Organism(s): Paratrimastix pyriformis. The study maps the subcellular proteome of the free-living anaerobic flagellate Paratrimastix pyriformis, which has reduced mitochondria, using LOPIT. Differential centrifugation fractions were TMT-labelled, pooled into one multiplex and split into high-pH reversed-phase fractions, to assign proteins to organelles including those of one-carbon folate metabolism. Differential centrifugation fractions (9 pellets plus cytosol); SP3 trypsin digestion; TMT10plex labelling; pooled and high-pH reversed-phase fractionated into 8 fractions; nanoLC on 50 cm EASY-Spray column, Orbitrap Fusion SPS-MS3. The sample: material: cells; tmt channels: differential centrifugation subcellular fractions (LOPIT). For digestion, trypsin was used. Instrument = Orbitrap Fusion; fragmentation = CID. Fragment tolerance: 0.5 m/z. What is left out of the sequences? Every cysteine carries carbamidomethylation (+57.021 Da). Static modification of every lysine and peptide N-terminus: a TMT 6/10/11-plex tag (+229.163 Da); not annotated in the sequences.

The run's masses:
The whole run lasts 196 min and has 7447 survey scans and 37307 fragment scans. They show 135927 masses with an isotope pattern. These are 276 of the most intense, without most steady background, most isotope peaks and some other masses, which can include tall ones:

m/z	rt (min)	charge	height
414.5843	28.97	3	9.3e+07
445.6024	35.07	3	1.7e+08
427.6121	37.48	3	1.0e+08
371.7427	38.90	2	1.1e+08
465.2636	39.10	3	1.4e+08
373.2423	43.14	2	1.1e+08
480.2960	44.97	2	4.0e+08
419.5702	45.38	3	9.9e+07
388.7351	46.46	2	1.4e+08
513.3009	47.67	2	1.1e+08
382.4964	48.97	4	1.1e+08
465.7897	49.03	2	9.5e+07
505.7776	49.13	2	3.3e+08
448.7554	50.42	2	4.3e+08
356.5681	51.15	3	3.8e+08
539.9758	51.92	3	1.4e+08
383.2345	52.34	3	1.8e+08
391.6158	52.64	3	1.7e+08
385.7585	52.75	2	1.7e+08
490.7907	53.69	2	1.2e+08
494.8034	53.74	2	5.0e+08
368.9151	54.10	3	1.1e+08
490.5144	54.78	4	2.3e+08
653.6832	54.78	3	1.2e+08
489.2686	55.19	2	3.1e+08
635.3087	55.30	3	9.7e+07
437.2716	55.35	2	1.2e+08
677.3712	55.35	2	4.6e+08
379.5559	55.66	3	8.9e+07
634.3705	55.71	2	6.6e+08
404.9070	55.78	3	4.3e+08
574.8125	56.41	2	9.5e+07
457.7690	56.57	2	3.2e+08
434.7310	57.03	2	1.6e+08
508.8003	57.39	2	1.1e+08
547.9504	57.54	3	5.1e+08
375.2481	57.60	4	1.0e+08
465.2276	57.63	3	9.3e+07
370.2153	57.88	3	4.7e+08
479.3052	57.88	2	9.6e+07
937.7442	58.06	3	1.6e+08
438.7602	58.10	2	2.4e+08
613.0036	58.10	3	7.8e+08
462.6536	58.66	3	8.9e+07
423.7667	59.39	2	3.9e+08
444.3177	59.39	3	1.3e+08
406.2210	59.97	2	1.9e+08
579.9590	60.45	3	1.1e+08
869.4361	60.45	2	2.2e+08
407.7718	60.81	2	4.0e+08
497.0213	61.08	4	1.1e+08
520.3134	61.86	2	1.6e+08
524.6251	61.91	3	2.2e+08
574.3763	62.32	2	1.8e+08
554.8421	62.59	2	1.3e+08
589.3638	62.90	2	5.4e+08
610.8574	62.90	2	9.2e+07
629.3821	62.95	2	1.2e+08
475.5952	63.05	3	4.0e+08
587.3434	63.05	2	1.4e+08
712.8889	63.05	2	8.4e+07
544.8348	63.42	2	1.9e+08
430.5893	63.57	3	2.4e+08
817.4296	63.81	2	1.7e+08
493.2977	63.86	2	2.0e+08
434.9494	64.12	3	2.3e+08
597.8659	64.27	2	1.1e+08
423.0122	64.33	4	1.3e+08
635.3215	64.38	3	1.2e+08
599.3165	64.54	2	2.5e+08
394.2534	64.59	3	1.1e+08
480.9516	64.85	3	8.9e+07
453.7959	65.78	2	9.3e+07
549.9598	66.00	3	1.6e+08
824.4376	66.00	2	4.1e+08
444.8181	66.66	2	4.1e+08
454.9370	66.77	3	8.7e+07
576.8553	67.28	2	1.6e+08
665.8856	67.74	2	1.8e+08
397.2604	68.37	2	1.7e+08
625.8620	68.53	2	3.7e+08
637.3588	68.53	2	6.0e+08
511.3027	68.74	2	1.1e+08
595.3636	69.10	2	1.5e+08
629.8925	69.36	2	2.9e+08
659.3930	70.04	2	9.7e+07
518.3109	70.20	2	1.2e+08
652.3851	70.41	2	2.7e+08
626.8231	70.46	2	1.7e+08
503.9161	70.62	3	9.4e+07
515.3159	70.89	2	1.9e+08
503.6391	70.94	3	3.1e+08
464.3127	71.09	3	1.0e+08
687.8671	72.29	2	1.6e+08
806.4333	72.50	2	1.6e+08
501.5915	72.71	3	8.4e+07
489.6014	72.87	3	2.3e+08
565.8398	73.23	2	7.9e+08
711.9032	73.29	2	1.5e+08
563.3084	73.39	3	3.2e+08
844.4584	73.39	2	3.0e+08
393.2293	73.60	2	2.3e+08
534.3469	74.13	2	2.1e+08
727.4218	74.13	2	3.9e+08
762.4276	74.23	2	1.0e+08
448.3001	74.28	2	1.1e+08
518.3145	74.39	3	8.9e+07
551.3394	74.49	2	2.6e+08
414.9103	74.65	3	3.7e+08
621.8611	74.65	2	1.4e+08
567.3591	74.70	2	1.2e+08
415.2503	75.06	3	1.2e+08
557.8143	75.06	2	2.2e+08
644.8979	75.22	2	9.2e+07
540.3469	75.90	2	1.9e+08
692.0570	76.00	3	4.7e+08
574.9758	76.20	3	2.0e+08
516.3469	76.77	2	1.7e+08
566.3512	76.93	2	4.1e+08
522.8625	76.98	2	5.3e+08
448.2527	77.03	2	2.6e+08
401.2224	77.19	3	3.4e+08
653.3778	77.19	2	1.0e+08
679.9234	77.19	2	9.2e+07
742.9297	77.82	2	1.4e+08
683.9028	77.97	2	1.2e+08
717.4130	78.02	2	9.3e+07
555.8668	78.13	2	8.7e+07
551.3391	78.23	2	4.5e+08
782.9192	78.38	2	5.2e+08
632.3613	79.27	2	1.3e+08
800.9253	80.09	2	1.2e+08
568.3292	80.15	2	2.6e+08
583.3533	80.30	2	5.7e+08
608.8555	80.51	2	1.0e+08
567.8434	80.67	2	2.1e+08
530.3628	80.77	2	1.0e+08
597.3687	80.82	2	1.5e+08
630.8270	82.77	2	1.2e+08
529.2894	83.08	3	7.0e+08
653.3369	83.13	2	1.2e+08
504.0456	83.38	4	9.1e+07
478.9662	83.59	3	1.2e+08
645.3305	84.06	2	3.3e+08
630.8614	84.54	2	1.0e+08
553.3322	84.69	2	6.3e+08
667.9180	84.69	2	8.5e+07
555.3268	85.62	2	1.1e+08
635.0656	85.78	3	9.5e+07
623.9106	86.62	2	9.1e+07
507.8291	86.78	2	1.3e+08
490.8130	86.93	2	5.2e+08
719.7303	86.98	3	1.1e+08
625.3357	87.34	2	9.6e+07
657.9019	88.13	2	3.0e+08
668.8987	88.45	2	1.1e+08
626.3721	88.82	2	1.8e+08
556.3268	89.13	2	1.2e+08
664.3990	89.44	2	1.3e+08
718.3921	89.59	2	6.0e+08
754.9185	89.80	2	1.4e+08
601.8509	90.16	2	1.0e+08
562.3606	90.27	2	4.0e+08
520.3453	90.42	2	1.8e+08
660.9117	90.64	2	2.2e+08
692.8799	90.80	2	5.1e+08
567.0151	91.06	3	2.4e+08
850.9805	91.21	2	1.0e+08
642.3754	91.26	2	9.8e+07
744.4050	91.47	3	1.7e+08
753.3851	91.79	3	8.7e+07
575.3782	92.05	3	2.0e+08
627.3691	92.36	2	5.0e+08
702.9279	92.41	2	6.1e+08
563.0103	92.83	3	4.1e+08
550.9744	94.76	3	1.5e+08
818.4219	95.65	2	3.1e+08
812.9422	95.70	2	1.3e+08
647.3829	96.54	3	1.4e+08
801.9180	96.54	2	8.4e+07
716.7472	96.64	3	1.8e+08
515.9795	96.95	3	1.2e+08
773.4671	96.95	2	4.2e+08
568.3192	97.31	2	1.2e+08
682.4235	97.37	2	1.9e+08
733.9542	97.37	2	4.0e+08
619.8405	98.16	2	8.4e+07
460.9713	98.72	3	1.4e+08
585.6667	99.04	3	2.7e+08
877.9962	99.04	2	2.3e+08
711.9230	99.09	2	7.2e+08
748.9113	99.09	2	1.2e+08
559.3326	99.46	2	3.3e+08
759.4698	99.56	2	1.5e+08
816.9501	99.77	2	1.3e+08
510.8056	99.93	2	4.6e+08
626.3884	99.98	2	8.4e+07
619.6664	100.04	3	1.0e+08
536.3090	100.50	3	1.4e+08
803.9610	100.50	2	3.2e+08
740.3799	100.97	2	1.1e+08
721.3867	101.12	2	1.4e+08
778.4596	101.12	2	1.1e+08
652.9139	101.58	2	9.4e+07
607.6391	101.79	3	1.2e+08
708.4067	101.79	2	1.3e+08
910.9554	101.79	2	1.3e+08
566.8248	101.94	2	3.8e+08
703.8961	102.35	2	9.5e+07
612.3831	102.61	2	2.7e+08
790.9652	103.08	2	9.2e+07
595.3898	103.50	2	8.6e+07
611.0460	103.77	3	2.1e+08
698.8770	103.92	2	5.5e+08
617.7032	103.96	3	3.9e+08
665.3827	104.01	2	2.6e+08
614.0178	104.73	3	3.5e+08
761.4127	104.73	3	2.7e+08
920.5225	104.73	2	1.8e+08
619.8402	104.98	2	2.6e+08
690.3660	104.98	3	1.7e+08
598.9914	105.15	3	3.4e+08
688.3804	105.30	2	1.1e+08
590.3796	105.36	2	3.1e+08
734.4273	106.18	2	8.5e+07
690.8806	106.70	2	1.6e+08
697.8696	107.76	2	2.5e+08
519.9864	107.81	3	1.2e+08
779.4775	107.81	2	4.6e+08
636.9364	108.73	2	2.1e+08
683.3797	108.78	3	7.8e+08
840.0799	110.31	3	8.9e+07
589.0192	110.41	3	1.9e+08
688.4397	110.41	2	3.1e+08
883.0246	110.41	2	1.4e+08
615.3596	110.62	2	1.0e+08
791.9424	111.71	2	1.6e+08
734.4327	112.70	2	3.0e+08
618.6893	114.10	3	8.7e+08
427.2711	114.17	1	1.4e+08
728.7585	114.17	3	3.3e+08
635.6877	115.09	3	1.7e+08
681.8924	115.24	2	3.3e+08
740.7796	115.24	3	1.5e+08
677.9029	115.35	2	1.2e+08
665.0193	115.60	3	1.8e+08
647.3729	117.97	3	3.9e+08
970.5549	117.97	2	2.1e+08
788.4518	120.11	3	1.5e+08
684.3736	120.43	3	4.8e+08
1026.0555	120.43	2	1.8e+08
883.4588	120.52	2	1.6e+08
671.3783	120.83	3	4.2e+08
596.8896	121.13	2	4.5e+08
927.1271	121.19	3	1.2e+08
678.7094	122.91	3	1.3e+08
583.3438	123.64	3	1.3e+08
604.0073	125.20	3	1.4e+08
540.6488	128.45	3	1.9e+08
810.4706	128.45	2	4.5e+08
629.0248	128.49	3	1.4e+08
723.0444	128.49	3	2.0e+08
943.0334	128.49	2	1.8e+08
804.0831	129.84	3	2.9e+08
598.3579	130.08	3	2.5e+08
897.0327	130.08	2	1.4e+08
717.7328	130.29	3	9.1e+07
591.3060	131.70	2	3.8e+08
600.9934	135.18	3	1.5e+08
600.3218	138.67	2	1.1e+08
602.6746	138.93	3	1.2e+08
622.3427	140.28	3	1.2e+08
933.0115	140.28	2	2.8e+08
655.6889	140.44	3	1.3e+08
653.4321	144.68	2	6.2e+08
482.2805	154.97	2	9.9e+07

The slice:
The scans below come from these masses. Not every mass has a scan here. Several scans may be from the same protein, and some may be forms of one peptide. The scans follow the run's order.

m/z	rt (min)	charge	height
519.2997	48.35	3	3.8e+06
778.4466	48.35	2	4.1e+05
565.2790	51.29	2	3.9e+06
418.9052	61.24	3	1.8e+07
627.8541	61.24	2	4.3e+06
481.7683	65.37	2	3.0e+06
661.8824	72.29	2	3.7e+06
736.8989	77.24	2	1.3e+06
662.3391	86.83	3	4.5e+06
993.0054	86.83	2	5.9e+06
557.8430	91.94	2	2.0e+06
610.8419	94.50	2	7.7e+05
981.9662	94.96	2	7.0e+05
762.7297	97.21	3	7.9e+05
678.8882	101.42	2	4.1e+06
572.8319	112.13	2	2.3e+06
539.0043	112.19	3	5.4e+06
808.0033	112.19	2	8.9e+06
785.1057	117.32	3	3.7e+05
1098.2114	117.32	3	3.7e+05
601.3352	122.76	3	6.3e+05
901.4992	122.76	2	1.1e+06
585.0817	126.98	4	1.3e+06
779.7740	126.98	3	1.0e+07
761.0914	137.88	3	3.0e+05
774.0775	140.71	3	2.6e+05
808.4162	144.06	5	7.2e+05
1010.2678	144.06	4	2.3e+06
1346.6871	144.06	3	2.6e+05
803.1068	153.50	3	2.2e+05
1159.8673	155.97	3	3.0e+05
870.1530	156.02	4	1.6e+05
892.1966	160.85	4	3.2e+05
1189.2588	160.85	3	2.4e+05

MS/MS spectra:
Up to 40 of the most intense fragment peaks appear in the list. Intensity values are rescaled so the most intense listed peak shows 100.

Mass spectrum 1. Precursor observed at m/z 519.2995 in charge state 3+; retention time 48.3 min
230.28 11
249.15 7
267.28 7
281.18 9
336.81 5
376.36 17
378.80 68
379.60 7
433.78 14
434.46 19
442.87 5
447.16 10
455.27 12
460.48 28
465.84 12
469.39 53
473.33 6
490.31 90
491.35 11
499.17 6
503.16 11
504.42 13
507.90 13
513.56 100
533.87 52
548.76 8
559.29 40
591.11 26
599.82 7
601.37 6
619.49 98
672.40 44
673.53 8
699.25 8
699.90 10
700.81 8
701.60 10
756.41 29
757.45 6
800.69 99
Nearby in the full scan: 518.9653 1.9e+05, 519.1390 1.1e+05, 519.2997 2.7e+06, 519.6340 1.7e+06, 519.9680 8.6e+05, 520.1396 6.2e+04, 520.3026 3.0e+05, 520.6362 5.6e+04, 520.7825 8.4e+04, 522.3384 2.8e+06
Peptide call: TEVIQHENK
Confidence: firm, 99%
From: Cornichon (PAPYR_3389, A0ABQ8UNJ4)
Annotated peaks: 376.36 is y1 | 490.31 is y2 | 619.49 is y3 | 756.41 is y4 | 378.80 is y4++ | 442.87 is y5++ | 499.17 is y6++ | 548.76 is y7++ | 559.29 is b3 | 672.40 is b4 | 336.81 is b4++ | 800.69 is b5 | 469.39 is b6++ | 533.87 is b7++ | 591.11 is b8++ | 473.33 is y2-NH3 | 601.37 is y3-H2O | 433.78 is y5-H2O++ | 460.48 is b2 or b6-H2O++ | 513.56 is p-H2O+++ | 491.35 is y2 iso1 | 673.53 is b4 iso1 | 757.45 is y4 iso1

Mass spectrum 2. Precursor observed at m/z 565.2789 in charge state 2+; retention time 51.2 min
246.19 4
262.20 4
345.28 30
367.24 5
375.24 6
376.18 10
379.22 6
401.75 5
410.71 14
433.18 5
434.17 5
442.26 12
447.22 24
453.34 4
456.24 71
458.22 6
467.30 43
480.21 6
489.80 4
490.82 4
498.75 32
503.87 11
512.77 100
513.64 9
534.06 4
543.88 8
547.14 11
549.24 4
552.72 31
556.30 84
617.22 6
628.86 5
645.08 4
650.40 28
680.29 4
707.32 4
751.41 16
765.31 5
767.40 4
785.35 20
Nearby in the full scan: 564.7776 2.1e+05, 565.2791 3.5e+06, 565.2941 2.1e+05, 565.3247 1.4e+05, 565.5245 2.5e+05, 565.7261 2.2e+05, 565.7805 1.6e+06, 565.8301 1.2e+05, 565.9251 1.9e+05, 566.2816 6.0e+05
Peptide call: DPAHTCLS
Confidence: firm, 99%
From: G domain-containing protein (PAPYR_382, A0ABQ8UYD6)
Annotated peaks: 379.22 is y3 | 480.21 is y4 | 617.22 is y5 | 785.35 is y7 | 345.28 is b1 | 442.26 is b2 | 650.40 is b4 | 751.41 is b5 | 376.18 is b5++ | 456.24 is b6++ | 512.77 is b7++ | 767.40 is y7-H2O | 556.30 is p-H2O++

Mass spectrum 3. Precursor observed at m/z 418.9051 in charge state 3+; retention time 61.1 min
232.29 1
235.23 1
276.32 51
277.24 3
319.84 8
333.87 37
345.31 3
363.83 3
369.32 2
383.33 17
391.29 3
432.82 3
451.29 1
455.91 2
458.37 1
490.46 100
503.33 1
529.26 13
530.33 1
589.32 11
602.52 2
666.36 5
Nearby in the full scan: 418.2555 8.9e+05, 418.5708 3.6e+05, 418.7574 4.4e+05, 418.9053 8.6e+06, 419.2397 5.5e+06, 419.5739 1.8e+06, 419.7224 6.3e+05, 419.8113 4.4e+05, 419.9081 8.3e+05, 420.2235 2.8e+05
Peptide call: DIAHVVDTR
Confidence: firm, 99%
From: G domain-containing protein (PAPYR_382, A0ABQ8UYD6)
Annotated peaks: 276.32 is y2 | 391.29 is y3 | 589.32 is y5 | 363.83 is y6++ | 455.91 is y8++ | 345.31 is b1 | 458.37 is b2 | 529.26 is b3 | 666.36 is b4 | 333.87 is b4++ | 383.33 is b5++ | 432.82 is b6++ | 490.46 is b7++ or y4 | 530.33 is b3 iso1

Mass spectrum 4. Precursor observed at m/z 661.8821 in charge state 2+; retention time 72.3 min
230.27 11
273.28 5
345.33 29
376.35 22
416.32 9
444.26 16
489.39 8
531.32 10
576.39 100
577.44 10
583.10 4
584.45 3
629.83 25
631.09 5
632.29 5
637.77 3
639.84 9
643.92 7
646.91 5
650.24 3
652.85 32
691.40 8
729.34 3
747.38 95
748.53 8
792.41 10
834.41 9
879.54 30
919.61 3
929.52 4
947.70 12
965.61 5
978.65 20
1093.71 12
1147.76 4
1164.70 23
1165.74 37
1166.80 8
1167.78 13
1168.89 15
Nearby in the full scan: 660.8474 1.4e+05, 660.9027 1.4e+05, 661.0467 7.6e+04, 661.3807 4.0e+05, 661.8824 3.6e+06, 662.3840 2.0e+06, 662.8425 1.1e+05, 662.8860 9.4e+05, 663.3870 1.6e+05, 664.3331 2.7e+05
Peptide call: DVSTDSLK
Confidence: firm, 99%
From: Thymus-specific serine protease (PAPYR_9586, A0ABQ8U7Y3)
Annotated peaks: 376.35 is y1 | 489.39 is y2 | 576.39 is y3 | 691.40 is y4 | 792.41 is y5 | 879.54 is y6 | 978.65 is y7 | 345.33 is b1 | 444.26 is b2 | 531.32 is b3 | 747.38 is b5 | 834.41 is b6 | 729.34 is b5-H2O | 929.52 is b7-H2O | 416.32 is a2 | 919.61 is a7 | 652.85 is p-H2O++ | 577.44 is y3 iso1 | 748.53 is b5 iso1

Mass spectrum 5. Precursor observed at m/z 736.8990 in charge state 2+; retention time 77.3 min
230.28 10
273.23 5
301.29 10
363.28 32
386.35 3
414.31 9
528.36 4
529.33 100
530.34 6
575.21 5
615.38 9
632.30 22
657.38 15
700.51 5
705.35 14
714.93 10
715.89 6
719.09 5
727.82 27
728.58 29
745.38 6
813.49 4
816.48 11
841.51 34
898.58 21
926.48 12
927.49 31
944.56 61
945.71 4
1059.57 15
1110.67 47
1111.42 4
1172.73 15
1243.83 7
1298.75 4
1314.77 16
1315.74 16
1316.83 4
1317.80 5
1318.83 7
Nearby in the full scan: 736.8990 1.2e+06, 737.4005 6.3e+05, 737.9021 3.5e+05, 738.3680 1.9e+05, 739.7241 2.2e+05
Peptide call: ALDQALGPDTSR
Confidence: firm, 99%
From: Uncharacterized protein (PAPYR_1397, A0ABQ8UVR7)
Annotated peaks: 363.28 is y3 | 575.21 is y5 | 632.30 is y6 | 745.38 is y7 | 816.48 is y8 | 944.56 is y9 | 1059.57 is y10 | 1172.73 is y11 | 301.29 is b1 | 414.31 is b2 | 529.33 is b3 | 657.38 is b4 | 841.51 is b6 | 898.58 is b7 | 1110.67 is b9 | 1298.75 is b11 | 615.38 is y6-NH3 | 926.48 is y9-H2O | 927.49 is y9-NH3 | 273.23 is a1 | 386.35 is a2 | 700.51 is a5 | 813.49 is a6 | 727.82 is p-H2O++ | 945.71 is y9 iso1

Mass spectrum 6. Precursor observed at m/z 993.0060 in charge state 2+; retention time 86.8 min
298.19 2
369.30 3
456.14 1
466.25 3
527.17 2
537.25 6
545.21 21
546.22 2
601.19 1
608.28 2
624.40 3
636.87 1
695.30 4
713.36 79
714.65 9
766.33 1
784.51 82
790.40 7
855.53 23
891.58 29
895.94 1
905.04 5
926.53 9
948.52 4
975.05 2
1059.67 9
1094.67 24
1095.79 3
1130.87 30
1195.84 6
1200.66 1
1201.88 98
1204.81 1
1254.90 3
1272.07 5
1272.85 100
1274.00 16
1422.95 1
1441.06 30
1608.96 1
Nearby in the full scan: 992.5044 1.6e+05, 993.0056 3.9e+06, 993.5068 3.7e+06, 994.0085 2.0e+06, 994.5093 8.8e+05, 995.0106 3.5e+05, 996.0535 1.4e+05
Peptide call: VSASSETPAAAAPAPAEASA
Confidence: good, 90%
From: Serine-threonine kinase receptor-associated protein (PAPYR_8523, A0ABQ8UG32)
Annotated peaks: 545.21 is y6 | 713.36 is y8 | 784.51 is y9 | 855.53 is y10 | 926.53 is y11 | 1094.67 is y13 | 1195.84 is y14 | 790.40 is b6 | 891.58 is b7 | 1059.67 is b9 | 1130.87 is b10 | 1201.88 is b11 | 1272.85 is b12 | 1441.06 is b14 | 1608.96 is b16 | 695.30 is y8-H2O | 1254.90 is b12-H2O | 1422.95 is b14-H2O | 546.22 is y6 iso1 | 1095.79 is y13 iso1 | 1274.00 is b12 iso1

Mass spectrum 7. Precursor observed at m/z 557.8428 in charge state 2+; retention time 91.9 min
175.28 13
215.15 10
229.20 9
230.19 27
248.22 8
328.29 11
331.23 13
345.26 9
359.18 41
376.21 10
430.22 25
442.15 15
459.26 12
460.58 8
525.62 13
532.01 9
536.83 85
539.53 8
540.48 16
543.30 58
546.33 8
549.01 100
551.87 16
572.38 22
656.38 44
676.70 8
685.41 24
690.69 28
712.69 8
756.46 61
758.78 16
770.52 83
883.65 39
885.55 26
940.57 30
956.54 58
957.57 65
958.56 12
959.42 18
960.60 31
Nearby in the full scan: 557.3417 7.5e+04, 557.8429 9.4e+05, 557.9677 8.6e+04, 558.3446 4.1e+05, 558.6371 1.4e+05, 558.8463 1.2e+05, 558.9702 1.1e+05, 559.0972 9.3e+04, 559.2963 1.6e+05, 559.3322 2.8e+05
Peptide call: EALLNLGR
Confidence: firm, 98%
From: Uncharacterized protein (PAPYR_6917, A0ABQ8UI28)
Annotated peaks: 345.26 is y3 | 459.26 is y4 | 230.19 is y4++ | 572.38 is y5 | 685.41 is y6 | 756.46 is y7 | 359.18 is b1 | 430.22 is b2 | 543.30 is b3 | 656.38 is b4 | 770.52 is b5 | 883.65 is b6 | 940.57 is b7 | 215.15 is y2-NH3 | 331.23 is a1 | 549.01 is p-H2O++

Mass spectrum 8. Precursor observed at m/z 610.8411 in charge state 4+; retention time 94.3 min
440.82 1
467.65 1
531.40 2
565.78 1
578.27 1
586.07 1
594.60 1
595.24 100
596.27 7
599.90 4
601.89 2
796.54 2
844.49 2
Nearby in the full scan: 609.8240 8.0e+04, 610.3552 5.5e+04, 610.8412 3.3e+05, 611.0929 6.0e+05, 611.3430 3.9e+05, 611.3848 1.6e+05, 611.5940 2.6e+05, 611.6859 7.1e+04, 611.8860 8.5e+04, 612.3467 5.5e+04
Peptide call: no reliable match

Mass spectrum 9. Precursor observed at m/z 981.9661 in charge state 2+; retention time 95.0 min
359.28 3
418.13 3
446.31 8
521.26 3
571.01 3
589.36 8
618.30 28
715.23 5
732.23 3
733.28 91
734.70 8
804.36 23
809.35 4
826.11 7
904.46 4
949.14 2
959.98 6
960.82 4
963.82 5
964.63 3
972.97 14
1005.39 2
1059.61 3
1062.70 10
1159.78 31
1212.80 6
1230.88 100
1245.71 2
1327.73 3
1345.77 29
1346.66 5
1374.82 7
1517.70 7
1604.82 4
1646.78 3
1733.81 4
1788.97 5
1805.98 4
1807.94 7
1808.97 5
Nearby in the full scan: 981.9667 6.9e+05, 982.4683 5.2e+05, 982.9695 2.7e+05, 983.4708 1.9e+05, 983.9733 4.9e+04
Peptide call: SEGDDAPGTWETELAR
Confidence: firm, 99%
From: Folate-sensitive fragile site protein Fra10Ac1 (PAPYR_3772, A0ABQ8UR76)
Annotated peaks: 359.28 is y3 | 589.36 is y5 | 904.46 is y7 | 1062.70 is y9 | 1159.78 is y10 | 1230.88 is y11 | 1345.77 is y12 | 1517.70 is y14 | 1646.78 is y15 | 446.31 is b2 | 618.30 is b4 | 733.28 is b5 | 804.36 is b6 | 1059.61 is b9 | 1245.71 is b10 | 1374.82 is b11 | 1604.82 is b13 | 1788.97 is b15 | 1212.80 is y11-H2O | 1327.73 is y12-H2O | 715.23 is b5-H2O | 972.97 is p-H2O++

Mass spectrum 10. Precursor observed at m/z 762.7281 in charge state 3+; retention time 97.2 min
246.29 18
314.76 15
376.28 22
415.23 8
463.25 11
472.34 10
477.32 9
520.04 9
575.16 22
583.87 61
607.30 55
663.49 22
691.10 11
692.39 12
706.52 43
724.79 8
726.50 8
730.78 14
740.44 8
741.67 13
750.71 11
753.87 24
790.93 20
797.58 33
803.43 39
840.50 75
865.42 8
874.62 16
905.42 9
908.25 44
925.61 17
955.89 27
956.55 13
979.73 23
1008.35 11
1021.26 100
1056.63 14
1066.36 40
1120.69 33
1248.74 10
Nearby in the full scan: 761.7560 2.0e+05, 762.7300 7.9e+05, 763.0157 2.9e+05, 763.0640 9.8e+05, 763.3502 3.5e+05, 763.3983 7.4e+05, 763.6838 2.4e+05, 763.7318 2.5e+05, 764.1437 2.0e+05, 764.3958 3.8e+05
Peptide call: VYDVPAMDQIPAERPEAR
Confidence: firm, 99%
From: Serine-threonine kinase receptor-associated protein (PAPYR_8523, A0ABQ8UG32)
Annotated peaks: 246.29 is y2 | 472.34 is y4 | 314.76 is y5++ | 925.61 is y8 | 520.04 is y9++ | 583.87 is y10++ | 790.93 is y14++ | 840.50 is y15++ | 979.73 is y17++ | 607.30 is b3 | 706.52 is b4 | 803.43 is b5 | 874.62 is b6 | 1120.69 is b8 | 1248.74 is b9 | 908.25 is b14++ | 956.55 is b15++ | 1021.26 is b16++ | 1056.63 is b17++ | 740.44 is y6-NH3 | 575.16 is y10-H2O++

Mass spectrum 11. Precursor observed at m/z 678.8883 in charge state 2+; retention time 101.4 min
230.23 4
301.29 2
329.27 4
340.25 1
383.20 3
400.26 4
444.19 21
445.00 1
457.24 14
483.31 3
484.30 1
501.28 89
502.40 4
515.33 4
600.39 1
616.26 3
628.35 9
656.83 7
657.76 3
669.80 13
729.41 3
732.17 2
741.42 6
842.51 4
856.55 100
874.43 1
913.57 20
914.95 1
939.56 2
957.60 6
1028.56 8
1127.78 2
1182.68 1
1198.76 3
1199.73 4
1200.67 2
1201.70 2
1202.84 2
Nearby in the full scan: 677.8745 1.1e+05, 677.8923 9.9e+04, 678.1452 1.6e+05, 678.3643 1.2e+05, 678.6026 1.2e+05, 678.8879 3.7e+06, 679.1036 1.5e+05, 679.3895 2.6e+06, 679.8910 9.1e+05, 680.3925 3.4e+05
Peptide call: VDALLDTPAGR
Confidence: firm, 99%
From: Thymus-specific serine protease (PAPYR_9586, A0ABQ8U7Y3)
Annotated peaks: 400.26 is y4 | 501.28 is y5 | 616.26 is y6 | 729.41 is y7 | 842.51 is y8 | 913.57 is y9 | 457.24 is y9++ | 1028.56 is y10 | 329.27 is b1 | 444.19 is b2 | 515.33 is b3 | 628.35 is b4 | 741.42 is b5 | 856.55 is b6 | 957.60 is b7 | 1182.68 is b10 | 383.20 is y4-NH3 | 483.31 is y5-H2O | 939.56 is b7-H2O | 301.29 is a1 | 669.80 is p-H2O++ | 445.00 is b2 iso1 | 502.40 is y5 iso1

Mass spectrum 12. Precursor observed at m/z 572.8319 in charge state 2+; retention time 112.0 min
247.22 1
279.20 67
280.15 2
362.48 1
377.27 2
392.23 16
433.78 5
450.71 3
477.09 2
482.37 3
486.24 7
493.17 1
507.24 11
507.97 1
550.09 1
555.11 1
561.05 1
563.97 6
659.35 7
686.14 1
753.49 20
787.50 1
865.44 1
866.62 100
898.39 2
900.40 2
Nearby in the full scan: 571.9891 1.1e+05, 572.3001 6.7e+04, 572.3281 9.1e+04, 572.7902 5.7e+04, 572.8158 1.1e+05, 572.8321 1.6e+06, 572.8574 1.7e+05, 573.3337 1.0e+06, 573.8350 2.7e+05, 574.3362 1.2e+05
Peptide call: QQPGLLPY
Confidence: firm, 98%
From: G domain-containing protein (PAPYR_382, A0ABQ8UYD6)
Annotated peaks: 279.20 is y2 | 392.23 is y3 | 659.35 is y6 | 486.24 is b2 | 753.49 is b5 | 866.62 is b6 | 563.97 is p-H2O++

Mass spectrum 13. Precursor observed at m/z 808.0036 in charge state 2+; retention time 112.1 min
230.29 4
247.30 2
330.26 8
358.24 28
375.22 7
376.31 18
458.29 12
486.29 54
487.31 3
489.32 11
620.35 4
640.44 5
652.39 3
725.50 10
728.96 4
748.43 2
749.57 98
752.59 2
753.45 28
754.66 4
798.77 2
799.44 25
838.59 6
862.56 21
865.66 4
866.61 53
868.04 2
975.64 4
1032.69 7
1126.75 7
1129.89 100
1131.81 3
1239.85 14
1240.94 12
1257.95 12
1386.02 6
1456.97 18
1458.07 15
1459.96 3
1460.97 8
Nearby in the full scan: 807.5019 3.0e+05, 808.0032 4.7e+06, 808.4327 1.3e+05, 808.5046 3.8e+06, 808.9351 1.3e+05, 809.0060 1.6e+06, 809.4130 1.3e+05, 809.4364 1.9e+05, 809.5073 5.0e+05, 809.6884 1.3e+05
Compared with scan 12, this peptide measures about 470.34 Da heavier. Shared peaks include that scan's b2, b5 and b6. Shifted by that mass: scan 12's y2 to 749.57 (y4 here), y3 to 862.56 (y5 here), y6 to 1129.89 (y8 here).
Peptide call: QQPGLLPYLK
Confidence: firm, 99%
From: G domain-containing protein (PAPYR_382, A0ABQ8UYD6)
Annotated peaks: 376.31 is y1 | 489.32 is y2 | 652.39 is y3 | 749.57 is y4 | 862.56 is y5 | 975.64 is y6 | 1032.69 is y7 | 1129.89 is y8 | 1257.95 is y9 | 358.24 is b1 | 486.29 is b2 | 640.44 is b4 | 753.45 is b5 | 866.61 is b6 | 1126.75 is b8 | 1239.85 is b9 | 330.26 is a1 | 458.29 is a2 | 725.50 is a5 | 838.59 is a6 | 487.31 is b2 iso1 | 1240.94 is b9 iso1

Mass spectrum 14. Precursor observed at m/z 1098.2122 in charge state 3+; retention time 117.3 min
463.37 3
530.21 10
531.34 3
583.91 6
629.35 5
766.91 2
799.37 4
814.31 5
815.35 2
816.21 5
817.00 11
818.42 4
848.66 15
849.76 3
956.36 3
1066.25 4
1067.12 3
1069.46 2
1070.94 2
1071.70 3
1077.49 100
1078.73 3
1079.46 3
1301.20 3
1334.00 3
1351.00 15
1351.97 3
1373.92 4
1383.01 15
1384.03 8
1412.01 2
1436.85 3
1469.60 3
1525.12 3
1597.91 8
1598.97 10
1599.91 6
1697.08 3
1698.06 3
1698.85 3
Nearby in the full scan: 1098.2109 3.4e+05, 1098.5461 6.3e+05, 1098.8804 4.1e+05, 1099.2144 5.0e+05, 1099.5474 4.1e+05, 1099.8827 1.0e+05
Peptide call: QGDVPSMIYVYDVPAM(ox)DQIPAERPEAR
Confidence: tentative, 60%
Other possibilities: other - tentative, 40%
From: Serine-threonine kinase receptor-associated protein (PAPYR_8523, A0ABQ8UG32), if the peptide is right
Annotated peaks: 463.37 is y8++ | 583.91 is y10++ | 848.66 is y15++ | 530.21 is b3 | 629.35 is b4 | 1597.91 is b12 | 531.34 is b3 iso1

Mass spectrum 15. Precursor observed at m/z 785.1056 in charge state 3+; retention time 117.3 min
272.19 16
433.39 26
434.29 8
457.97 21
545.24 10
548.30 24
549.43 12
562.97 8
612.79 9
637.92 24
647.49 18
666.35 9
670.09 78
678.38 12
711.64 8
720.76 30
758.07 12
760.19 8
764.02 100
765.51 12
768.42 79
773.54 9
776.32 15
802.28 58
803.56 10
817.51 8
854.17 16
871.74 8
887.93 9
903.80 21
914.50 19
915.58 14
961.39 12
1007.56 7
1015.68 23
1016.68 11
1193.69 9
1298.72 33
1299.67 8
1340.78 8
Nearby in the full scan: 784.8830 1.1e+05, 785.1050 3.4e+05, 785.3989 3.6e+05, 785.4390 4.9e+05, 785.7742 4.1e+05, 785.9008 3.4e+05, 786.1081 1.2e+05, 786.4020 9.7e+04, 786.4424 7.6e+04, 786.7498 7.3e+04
Peptide call: RFPM(ox)VTFVDTPGLVDGK
Confidence: firm, 99%
From: G domain-containing protein (PAPYR_382, A0ABQ8UYD6)
Annotated peaks: 433.39 is y2 | 548.30 is y3 | 647.49 is y4 | 817.51 is y6 | 914.50 is y7 | 457.97 is y7++ | 1015.68 is y8 | 562.97 is b7++ | 612.79 is b8++ | 670.09 is b9++ | 720.76 is b10++ | 768.42 is b11++ | 854.17 is b13++ | 903.80 is b14++ | 961.39 is b15++ | 711.64 is b10-H2O++ | 760.19 is b11-H2O++ | 434.29 is y2 iso1 | 915.58 is y7 iso1 | 1016.68 is y8 iso1

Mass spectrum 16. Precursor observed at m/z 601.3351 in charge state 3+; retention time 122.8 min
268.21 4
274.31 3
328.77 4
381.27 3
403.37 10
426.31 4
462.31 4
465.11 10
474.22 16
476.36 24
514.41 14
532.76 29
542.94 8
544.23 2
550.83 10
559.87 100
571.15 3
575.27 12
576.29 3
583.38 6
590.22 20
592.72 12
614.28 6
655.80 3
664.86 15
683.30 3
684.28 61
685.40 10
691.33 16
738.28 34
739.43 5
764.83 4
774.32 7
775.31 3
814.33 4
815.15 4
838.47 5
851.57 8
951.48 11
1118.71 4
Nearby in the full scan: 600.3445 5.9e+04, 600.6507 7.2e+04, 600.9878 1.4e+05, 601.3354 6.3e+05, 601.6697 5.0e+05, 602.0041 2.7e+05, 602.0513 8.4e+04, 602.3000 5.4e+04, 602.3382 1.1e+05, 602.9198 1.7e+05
Peptide call: DEPIPGLIYTAEVR
Confidence: firm, 99%
From: Peptidase A22A (PAPYR_2771, A0ABQ8UTP8)
Annotated peaks: 274.31 is y2 | 403.37 is y3 | 575.27 is y5 | 738.28 is y6 | 851.57 is y7 | 426.31 is y7++ | 1118.71 is y10 | 559.87 is y10++ | 571.15 is b3 | 684.28 is b4 | 838.47 is b6 | 951.48 is b7 | 476.36 is b7++ | 532.76 is b8++ | 614.28 is b9++ | 764.83 is b12++ | 814.33 is b13++ | 550.83 is y10-H2O++ | 691.33 is b11-H2O++ | 474.22 is y4 or b2 | 664.86 is y12++ or b10++ | 576.29 is y5 iso1 | 685.40 is b4 iso1 | 739.43 is y6 iso1

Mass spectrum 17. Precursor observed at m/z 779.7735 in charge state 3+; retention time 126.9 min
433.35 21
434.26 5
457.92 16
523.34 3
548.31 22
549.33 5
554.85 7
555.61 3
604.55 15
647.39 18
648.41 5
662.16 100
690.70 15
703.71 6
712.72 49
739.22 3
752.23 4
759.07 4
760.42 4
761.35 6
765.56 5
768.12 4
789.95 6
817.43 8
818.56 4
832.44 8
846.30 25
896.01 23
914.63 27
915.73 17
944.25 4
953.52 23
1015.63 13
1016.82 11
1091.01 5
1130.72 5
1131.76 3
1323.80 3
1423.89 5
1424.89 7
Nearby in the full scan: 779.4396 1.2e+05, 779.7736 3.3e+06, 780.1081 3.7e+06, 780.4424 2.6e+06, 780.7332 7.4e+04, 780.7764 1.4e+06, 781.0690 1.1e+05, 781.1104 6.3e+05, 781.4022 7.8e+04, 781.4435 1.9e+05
Against scan 15, this peptide measures about 16.00 Da lighter. Shared peaks include scan 15's y2, y3, y4, y6, y7, y7++ and y8. Moved by the same mass, divided by the ion's charge: scan 15's b7++ to 554.85, b8++ to 604.55, b9++ to 662.16, b10++ to 712.72, b13++ to 846.30.
Peptide call: RFPMVTFVDTPGLVDGK
Confidence: firm, 99%
From: G domain-containing protein (PAPYR_382, A0ABQ8UYD6)
Annotated peaks: 433.35 is y2 | 548.31 is y3 | 647.39 is y4 | 760.42 is y5 | 817.43 is y6 | 914.63 is y7 | 457.92 is y7++ | 1015.63 is y8 | 1130.72 is y9 | 761.35 is b4 | 554.85 is b7++ | 604.55 is b8++ | 662.16 is b9++ | 1423.89 is b10 | 712.72 is b10++ | 846.30 is b13++ | 434.26 is y2 iso1 | 549.33 is y3 iso1 | 648.41 is y4 iso1 | 818.56 is y6 iso1 | 915.73 is y7 iso1 | 1131.76 is y9 iso1

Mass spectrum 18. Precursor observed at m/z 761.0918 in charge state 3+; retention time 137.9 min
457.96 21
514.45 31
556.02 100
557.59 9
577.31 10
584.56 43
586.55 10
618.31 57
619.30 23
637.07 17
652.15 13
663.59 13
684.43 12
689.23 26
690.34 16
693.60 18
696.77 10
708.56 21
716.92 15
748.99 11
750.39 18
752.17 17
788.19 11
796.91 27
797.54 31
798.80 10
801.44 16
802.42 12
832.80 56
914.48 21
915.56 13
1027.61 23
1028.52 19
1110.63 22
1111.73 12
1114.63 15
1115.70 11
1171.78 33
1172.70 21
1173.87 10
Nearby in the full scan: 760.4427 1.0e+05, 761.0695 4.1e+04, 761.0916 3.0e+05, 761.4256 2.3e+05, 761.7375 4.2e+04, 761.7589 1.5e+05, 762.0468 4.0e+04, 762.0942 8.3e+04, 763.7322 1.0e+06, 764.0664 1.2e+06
Peptide call: FMPPVLISGPPQVAPSGTTR
Confidence: good, 90%
From: Uncharacterized protein (PAPYR_1397, A0ABQ8UVR7)
Annotated peaks: 618.31 is y6 | 689.23 is y7 | 1110.63 is y11 | 556.02 is y11++ | 584.56 is y12++ | 801.44 is b5 | 914.48 is b6 | 1027.61 is b7 | 514.45 is b7++ | 1114.63 is b8 | 1171.78 is b9 | 796.91 is b13++ | 832.80 is b14++ | 577.31 is a3 | 684.43 is y14++ or b4-H2O | 619.30 is y6 iso1 | 690.34 is y7 iso1 | 915.56 is b6 iso1 | 1028.52 is b7 iso1 | 1111.73 is y11 iso1 | 1115.70 is b8 iso1 | 1172.70 is b9 iso1

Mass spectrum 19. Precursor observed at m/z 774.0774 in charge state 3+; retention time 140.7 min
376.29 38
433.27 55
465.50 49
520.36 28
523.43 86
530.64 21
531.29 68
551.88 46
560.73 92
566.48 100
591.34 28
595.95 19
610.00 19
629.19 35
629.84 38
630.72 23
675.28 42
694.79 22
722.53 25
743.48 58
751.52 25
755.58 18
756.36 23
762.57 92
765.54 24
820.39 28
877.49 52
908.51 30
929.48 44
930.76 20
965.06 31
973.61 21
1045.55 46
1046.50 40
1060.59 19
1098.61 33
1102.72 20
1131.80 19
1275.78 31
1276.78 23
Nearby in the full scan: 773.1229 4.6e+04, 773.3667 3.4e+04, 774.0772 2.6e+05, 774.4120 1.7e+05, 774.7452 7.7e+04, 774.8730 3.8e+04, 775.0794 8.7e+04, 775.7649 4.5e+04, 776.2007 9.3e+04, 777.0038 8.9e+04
Peptide call: GPFLVWMASGPAGNDASGK
Confidence: firm, 99%
From: Uncharacterized protein (PAPYR_1397, A0ABQ8UVR7)
Annotated peaks: 376.29 is y1 | 433.27 is y2 | 520.36 is y3 | 591.34 is y4 | 820.39 is y6 | 877.49 is y7 | 1045.55 is y9 | 523.43 is y9++ | 551.88 is y10++ | 531.29 is b3 | 743.48 is b5 | 929.48 is b6 | 1060.59 is b7 | 610.00 is b9++ | 1275.78 is b10 | 722.53 is b12++ | 1276.78 is b10 iso1

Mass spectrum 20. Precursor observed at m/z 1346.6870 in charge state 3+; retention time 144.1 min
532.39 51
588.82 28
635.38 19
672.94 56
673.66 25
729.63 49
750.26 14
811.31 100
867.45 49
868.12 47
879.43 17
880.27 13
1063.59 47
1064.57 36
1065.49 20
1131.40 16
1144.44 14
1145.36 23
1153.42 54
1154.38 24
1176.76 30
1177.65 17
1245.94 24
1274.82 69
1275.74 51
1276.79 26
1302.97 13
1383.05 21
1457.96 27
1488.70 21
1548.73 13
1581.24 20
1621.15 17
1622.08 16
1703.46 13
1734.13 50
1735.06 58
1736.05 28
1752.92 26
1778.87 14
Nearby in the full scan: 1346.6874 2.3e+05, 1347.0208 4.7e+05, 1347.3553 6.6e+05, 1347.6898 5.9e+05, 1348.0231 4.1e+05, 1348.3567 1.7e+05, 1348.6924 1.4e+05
Peptide call: DKVFDLPAIYIPTEAENDNCPNAIEDVCK
Confidence: firm, 99%
From: G domain-containing protein (PAPYR_382, A0ABQ8UYD6)
Annotated peaks: 635.38 is y3 | 879.43 is y5 | 1063.59 is y7 | 1177.65 is y8 | 1274.82 is y9 | 1548.73 is y11 | 1153.42 is y18++ | 1176.76 is b6 | 588.82 is b6++ | 672.94 is b8++ | 1457.96 is b9 | 729.63 is b9++ | 1621.15 is b10 | 811.31 is b10++ | 1734.13 is b11 | 867.45 is b11++ | 1131.40 is b16++ | 1245.94 is b18++ | 1302.97 is b19++ | 532.39 is b5++ or y7++ | 1383.05 is b20++ or y22++ | 1488.70 is y24++ or b22++ | 1064.57 is y7 iso1 | 1275.74 is y9 iso1 | 1622.08 is b10 iso1 | 1735.06 is b11 iso1

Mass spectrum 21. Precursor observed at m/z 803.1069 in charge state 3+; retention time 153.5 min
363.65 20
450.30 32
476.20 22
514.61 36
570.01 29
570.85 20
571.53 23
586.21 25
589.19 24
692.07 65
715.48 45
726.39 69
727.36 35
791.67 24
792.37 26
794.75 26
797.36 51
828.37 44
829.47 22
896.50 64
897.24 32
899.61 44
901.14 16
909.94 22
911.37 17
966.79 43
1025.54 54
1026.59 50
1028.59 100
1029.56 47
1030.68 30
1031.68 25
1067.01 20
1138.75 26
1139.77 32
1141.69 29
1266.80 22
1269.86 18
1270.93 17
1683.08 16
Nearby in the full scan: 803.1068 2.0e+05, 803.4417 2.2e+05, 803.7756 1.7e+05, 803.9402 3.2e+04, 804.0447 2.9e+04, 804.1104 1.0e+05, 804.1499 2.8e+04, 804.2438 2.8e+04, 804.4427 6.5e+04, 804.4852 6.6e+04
Peptide call: LQDELAELQLEVAHLEATR
Confidence: firm, 99%
From: Uncharacterized protein (PAPYR_9111, A0ABQ8UE13)
Annotated peaks: 476.20 is y4 | 589.19 is y5 | 726.39 is y6 | 363.65 is y6++ | 896.50 is y8 | 1025.54 is y9 | 1138.75 is y10 | 570.01 is y10++ | 1266.80 is y11 | 911.37 is y16++ | 586.21 is b3 | 715.48 is b4 | 828.37 is b5 | 899.61 is b6 | 450.30 is b6++ | 1028.59 is b7 | 1141.69 is b8 | 1269.86 is b9 | 692.07 is b10++ | 909.94 is b14++ | 966.79 is b15++ | 1067.01 is b17++ | 901.14 is b14-H2O++ | 727.36 is y6 iso1 | 829.47 is b5 iso1 | 1029.56 is b7 iso1 | 1270.93 is b9 iso1

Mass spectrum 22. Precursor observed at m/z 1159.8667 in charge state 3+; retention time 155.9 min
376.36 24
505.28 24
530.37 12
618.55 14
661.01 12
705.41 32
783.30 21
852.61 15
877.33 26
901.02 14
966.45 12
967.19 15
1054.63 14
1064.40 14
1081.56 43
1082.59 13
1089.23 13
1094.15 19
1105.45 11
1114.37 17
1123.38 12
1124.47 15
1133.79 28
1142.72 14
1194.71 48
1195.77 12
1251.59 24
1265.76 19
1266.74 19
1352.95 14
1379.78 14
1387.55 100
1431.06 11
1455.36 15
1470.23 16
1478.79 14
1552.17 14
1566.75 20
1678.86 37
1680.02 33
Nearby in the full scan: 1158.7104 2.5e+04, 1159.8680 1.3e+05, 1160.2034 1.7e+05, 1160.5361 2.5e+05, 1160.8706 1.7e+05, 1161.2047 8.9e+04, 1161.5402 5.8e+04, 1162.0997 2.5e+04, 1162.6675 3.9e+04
Peptide call: NADMSEDMQQDAIDCATSALDNFSIEK
Confidence: firm, 99%
From: Dynein light chain LC6 (PAPYR_5706, A0ABQ8UJB2)
Annotated peaks: 376.36 is y1 | 505.28 is y2 | 618.55 is y3 | 705.41 is y4 | 852.61 is y5 | 966.45 is y6 | 1081.56 is y7 | 1194.71 is y8 | 1265.76 is y9 | 1352.95 is y10 | 1114.37 is y18++ | 530.37 is b3 | 877.33 is b6 | 1123.38 is b8 | 1251.59 is b9 | 1379.78 is b10 | 1678.86 is b13 | 1142.72 is b19++ | 1387.55 is b23++ | 1431.06 is b24++ | 1054.63 is b17-H2O++ | 1133.79 is b19-H2O++ | 1105.45 is b8-H2O or y18-H2O++ | 1082.59 is y7 iso1 | 1195.77 is y8 iso1 | 1266.74 is y9 iso1 | 1680.02 is b13 iso1

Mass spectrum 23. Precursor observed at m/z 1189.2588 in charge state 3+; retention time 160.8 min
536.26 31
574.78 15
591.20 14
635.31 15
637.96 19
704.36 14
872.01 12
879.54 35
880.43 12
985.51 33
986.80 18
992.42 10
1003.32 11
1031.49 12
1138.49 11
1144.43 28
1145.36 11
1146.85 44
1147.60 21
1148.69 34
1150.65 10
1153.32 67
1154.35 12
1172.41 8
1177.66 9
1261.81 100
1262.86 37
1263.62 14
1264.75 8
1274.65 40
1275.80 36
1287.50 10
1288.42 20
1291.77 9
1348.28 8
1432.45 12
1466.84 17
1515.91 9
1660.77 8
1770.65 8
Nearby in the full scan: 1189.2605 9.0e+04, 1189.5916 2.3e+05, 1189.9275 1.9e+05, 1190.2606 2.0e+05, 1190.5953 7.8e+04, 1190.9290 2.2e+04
Against scan 20, the neutral mass is about 472.28 Da lighter. Shared peaks include scan 20's y3, y5, y8, y9 and y18++. Moved by the same mass, divided by the ion's charge: scan 20's b6 to 704.36 (b4 here), b9 to 985.51 (b7 here), b10 to 1148.69 (b8 here), b10++ to 574.78 (b8++ here), b11 to 1261.81 (b9 here).
Peptide call: VFDLPAIYIPTEAENDNCPNAIEDVCK
Confidence: good, 90%
From: G domain-containing protein (PAPYR_382, A0ABQ8UYD6)
Annotated peaks: 536.26 is y2 | 635.31 is y3 | 879.54 is y5 | 992.42 is y6 | 1177.66 is y8 | 1274.65 is y9 | 637.96 is y9++ | 1153.32 is y18++ | 591.20 is b3 | 704.36 is b4 | 985.51 is b7 | 1148.69 is b8 | 574.78 is b8++ | 1261.81 is b9 | 1146.85 is b18++ | 1287.50 is b21++ | 1515.91 is b25++ | 1144.43 is y18-NH3++ or y18-H2O++ | 880.43 is y5 iso1 | 1262.86 is b9 iso1 | 1275.80 is y9 iso1

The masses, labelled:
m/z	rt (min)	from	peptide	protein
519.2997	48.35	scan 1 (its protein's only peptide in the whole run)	TEVIQHENK	Cornichon (A0ABQ8UNJ4) (rests on one peptide)
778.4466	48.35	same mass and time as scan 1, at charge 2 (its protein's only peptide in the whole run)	TEVIQHENK	Cornichon (A0ABQ8UNJ4) (rests on one peptide)
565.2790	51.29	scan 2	DPAHTCLS	G domain-containing protein (A0ABQ8UYD6)
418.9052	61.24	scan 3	DIAHVVDTR	G domain-containing protein (A0ABQ8UYD6)
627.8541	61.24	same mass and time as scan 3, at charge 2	DIAHVVDTR	G domain-containing protein (A0ABQ8UYD6)
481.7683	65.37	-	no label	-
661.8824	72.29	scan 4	DVSTDSLK	Thymus-specific serine protease (A0ABQ8U7Y3)
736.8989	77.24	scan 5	ALDQALGPDTSR	Uncharacterized protein (A0ABQ8UVR7)
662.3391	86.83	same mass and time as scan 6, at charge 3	VSASSETPAAAAPAPAEASA	Serine-threonine kinase receptor-associated protein (A0ABQ8UG32)
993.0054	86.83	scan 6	VSASSETPAAAAPAPAEASA	Serine-threonine kinase receptor-associated protein (A0ABQ8UG32)
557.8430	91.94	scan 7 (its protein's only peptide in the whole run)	EALLNLGR	Uncharacterized protein (A0ABQ8UI28) (rests on one peptide)
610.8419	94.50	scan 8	no label	-
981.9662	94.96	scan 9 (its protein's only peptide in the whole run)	SEGDDAPGTWETELAR	Folate-sensitive fragile site protein Fra10Ac1 (A0ABQ8UR76) (rests on one peptide)
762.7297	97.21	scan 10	VYDVPAMDQIPAERPEAR	Serine-threonine kinase receptor-associated protein (A0ABQ8UG32)
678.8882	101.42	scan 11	VDALLDTPAGR	Thymus-specific serine protease (A0ABQ8U7Y3)
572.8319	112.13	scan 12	QQPGLLPY	G domain-containing protein (A0ABQ8UYD6)
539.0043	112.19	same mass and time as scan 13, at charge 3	QQPGLLPYLK	G domain-containing protein (A0ABQ8UYD6)
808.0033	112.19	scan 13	QQPGLLPYLK	G domain-containing protein (A0ABQ8UYD6)
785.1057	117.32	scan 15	RFPM(ox)VTFVDTPGLVDGK	G domain-containing protein (A0ABQ8UYD6)
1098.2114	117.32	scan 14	QGDVPSMIYVYDVPAM(ox)DQIPAERPEAR (uncertain)	Serine-threonine kinase receptor-associated protein (A0ABQ8UG32), if the peptide is right
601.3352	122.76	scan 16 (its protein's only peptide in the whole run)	DEPIPGLIYTAEVR	Peptidase A22A (A0ABQ8UTP8) (rests on one peptide)
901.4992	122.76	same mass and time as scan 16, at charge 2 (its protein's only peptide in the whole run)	DEPIPGLIYTAEVR	Peptidase A22A (A0ABQ8UTP8) (rests on one peptide)
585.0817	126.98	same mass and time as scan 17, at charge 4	RFPMVTFVDTPGLVDGK	G domain-containing protein (A0ABQ8UYD6)
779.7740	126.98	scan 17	RFPMVTFVDTPGLVDGK	G domain-containing protein (A0ABQ8UYD6)
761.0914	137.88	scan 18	FMPPVLISGPPQVAPSGTTR	Uncharacterized protein (A0ABQ8UVR7)
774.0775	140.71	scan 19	GPFLVWMASGPAGNDASGK	Uncharacterized protein (A0ABQ8UVR7)
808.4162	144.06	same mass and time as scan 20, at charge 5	DKVFDLPAIYIPTEAENDNCPNAIEDVCK	G domain-containing protein (A0ABQ8UYD6)
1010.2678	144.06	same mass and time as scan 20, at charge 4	DKVFDLPAIYIPTEAENDNCPNAIEDVCK	G domain-containing protein (A0ABQ8UYD6)
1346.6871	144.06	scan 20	DKVFDLPAIYIPTEAENDNCPNAIEDVCK	G domain-containing protein (A0ABQ8UYD6)
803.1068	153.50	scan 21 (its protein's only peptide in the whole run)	LQDELAELQLEVAHLEATR	Uncharacterized protein (A0ABQ8UE13) (rests on one peptide)
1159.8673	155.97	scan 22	NADMSEDMQQDAIDCATSALDNFSIEK	Dynein light chain LC6 (A0ABQ8UJB2)
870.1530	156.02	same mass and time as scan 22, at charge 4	NADMSEDMQQDAIDCATSALDNFSIEK	Dynein light chain LC6 (A0ABQ8UJB2)
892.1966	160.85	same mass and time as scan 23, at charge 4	VFDLPAIYIPTEAENDNCPNAIEDVCK	G domain-containing protein (A0ABQ8UYD6)
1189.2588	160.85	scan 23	VFDLPAIYIPTEAENDNCPNAIEDVCK	G domain-containing protein (A0ABQ8UYD6)

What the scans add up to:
- Scans 2, 3, 12, 13, 15, 17, 20 and 23: 7 peptides of G domain-containing protein (PAPYR_382, A0ABQ8UYD6). These scans cover residues 181-190, 200-216, 300-337 and 500-507 of its 507 residues.
- Scans 4 and 11: 2 peptides of Thymus-specific serine protease (PAPYR_9586, A0ABQ8U7Y3). These scans cover residues 128-135 and 229-239 of its 1558 residues.
- Scans 5, 18 and 19: 3 peptides of Uncharacterized protein (PAPYR_1397, A0ABQ8UVR7). These scans cover residues 676-695, 1039-1050 and 1164-1182 of its 3033 residues.
- Scans 6 and 10: 2 peptides of Serine-threonine kinase receptor-associated protein (PAPYR_8523, A0ABQ8UG32). These scans cover residues 146-163 and 341-360 of its 360 residues. Scan 14 may belong here too.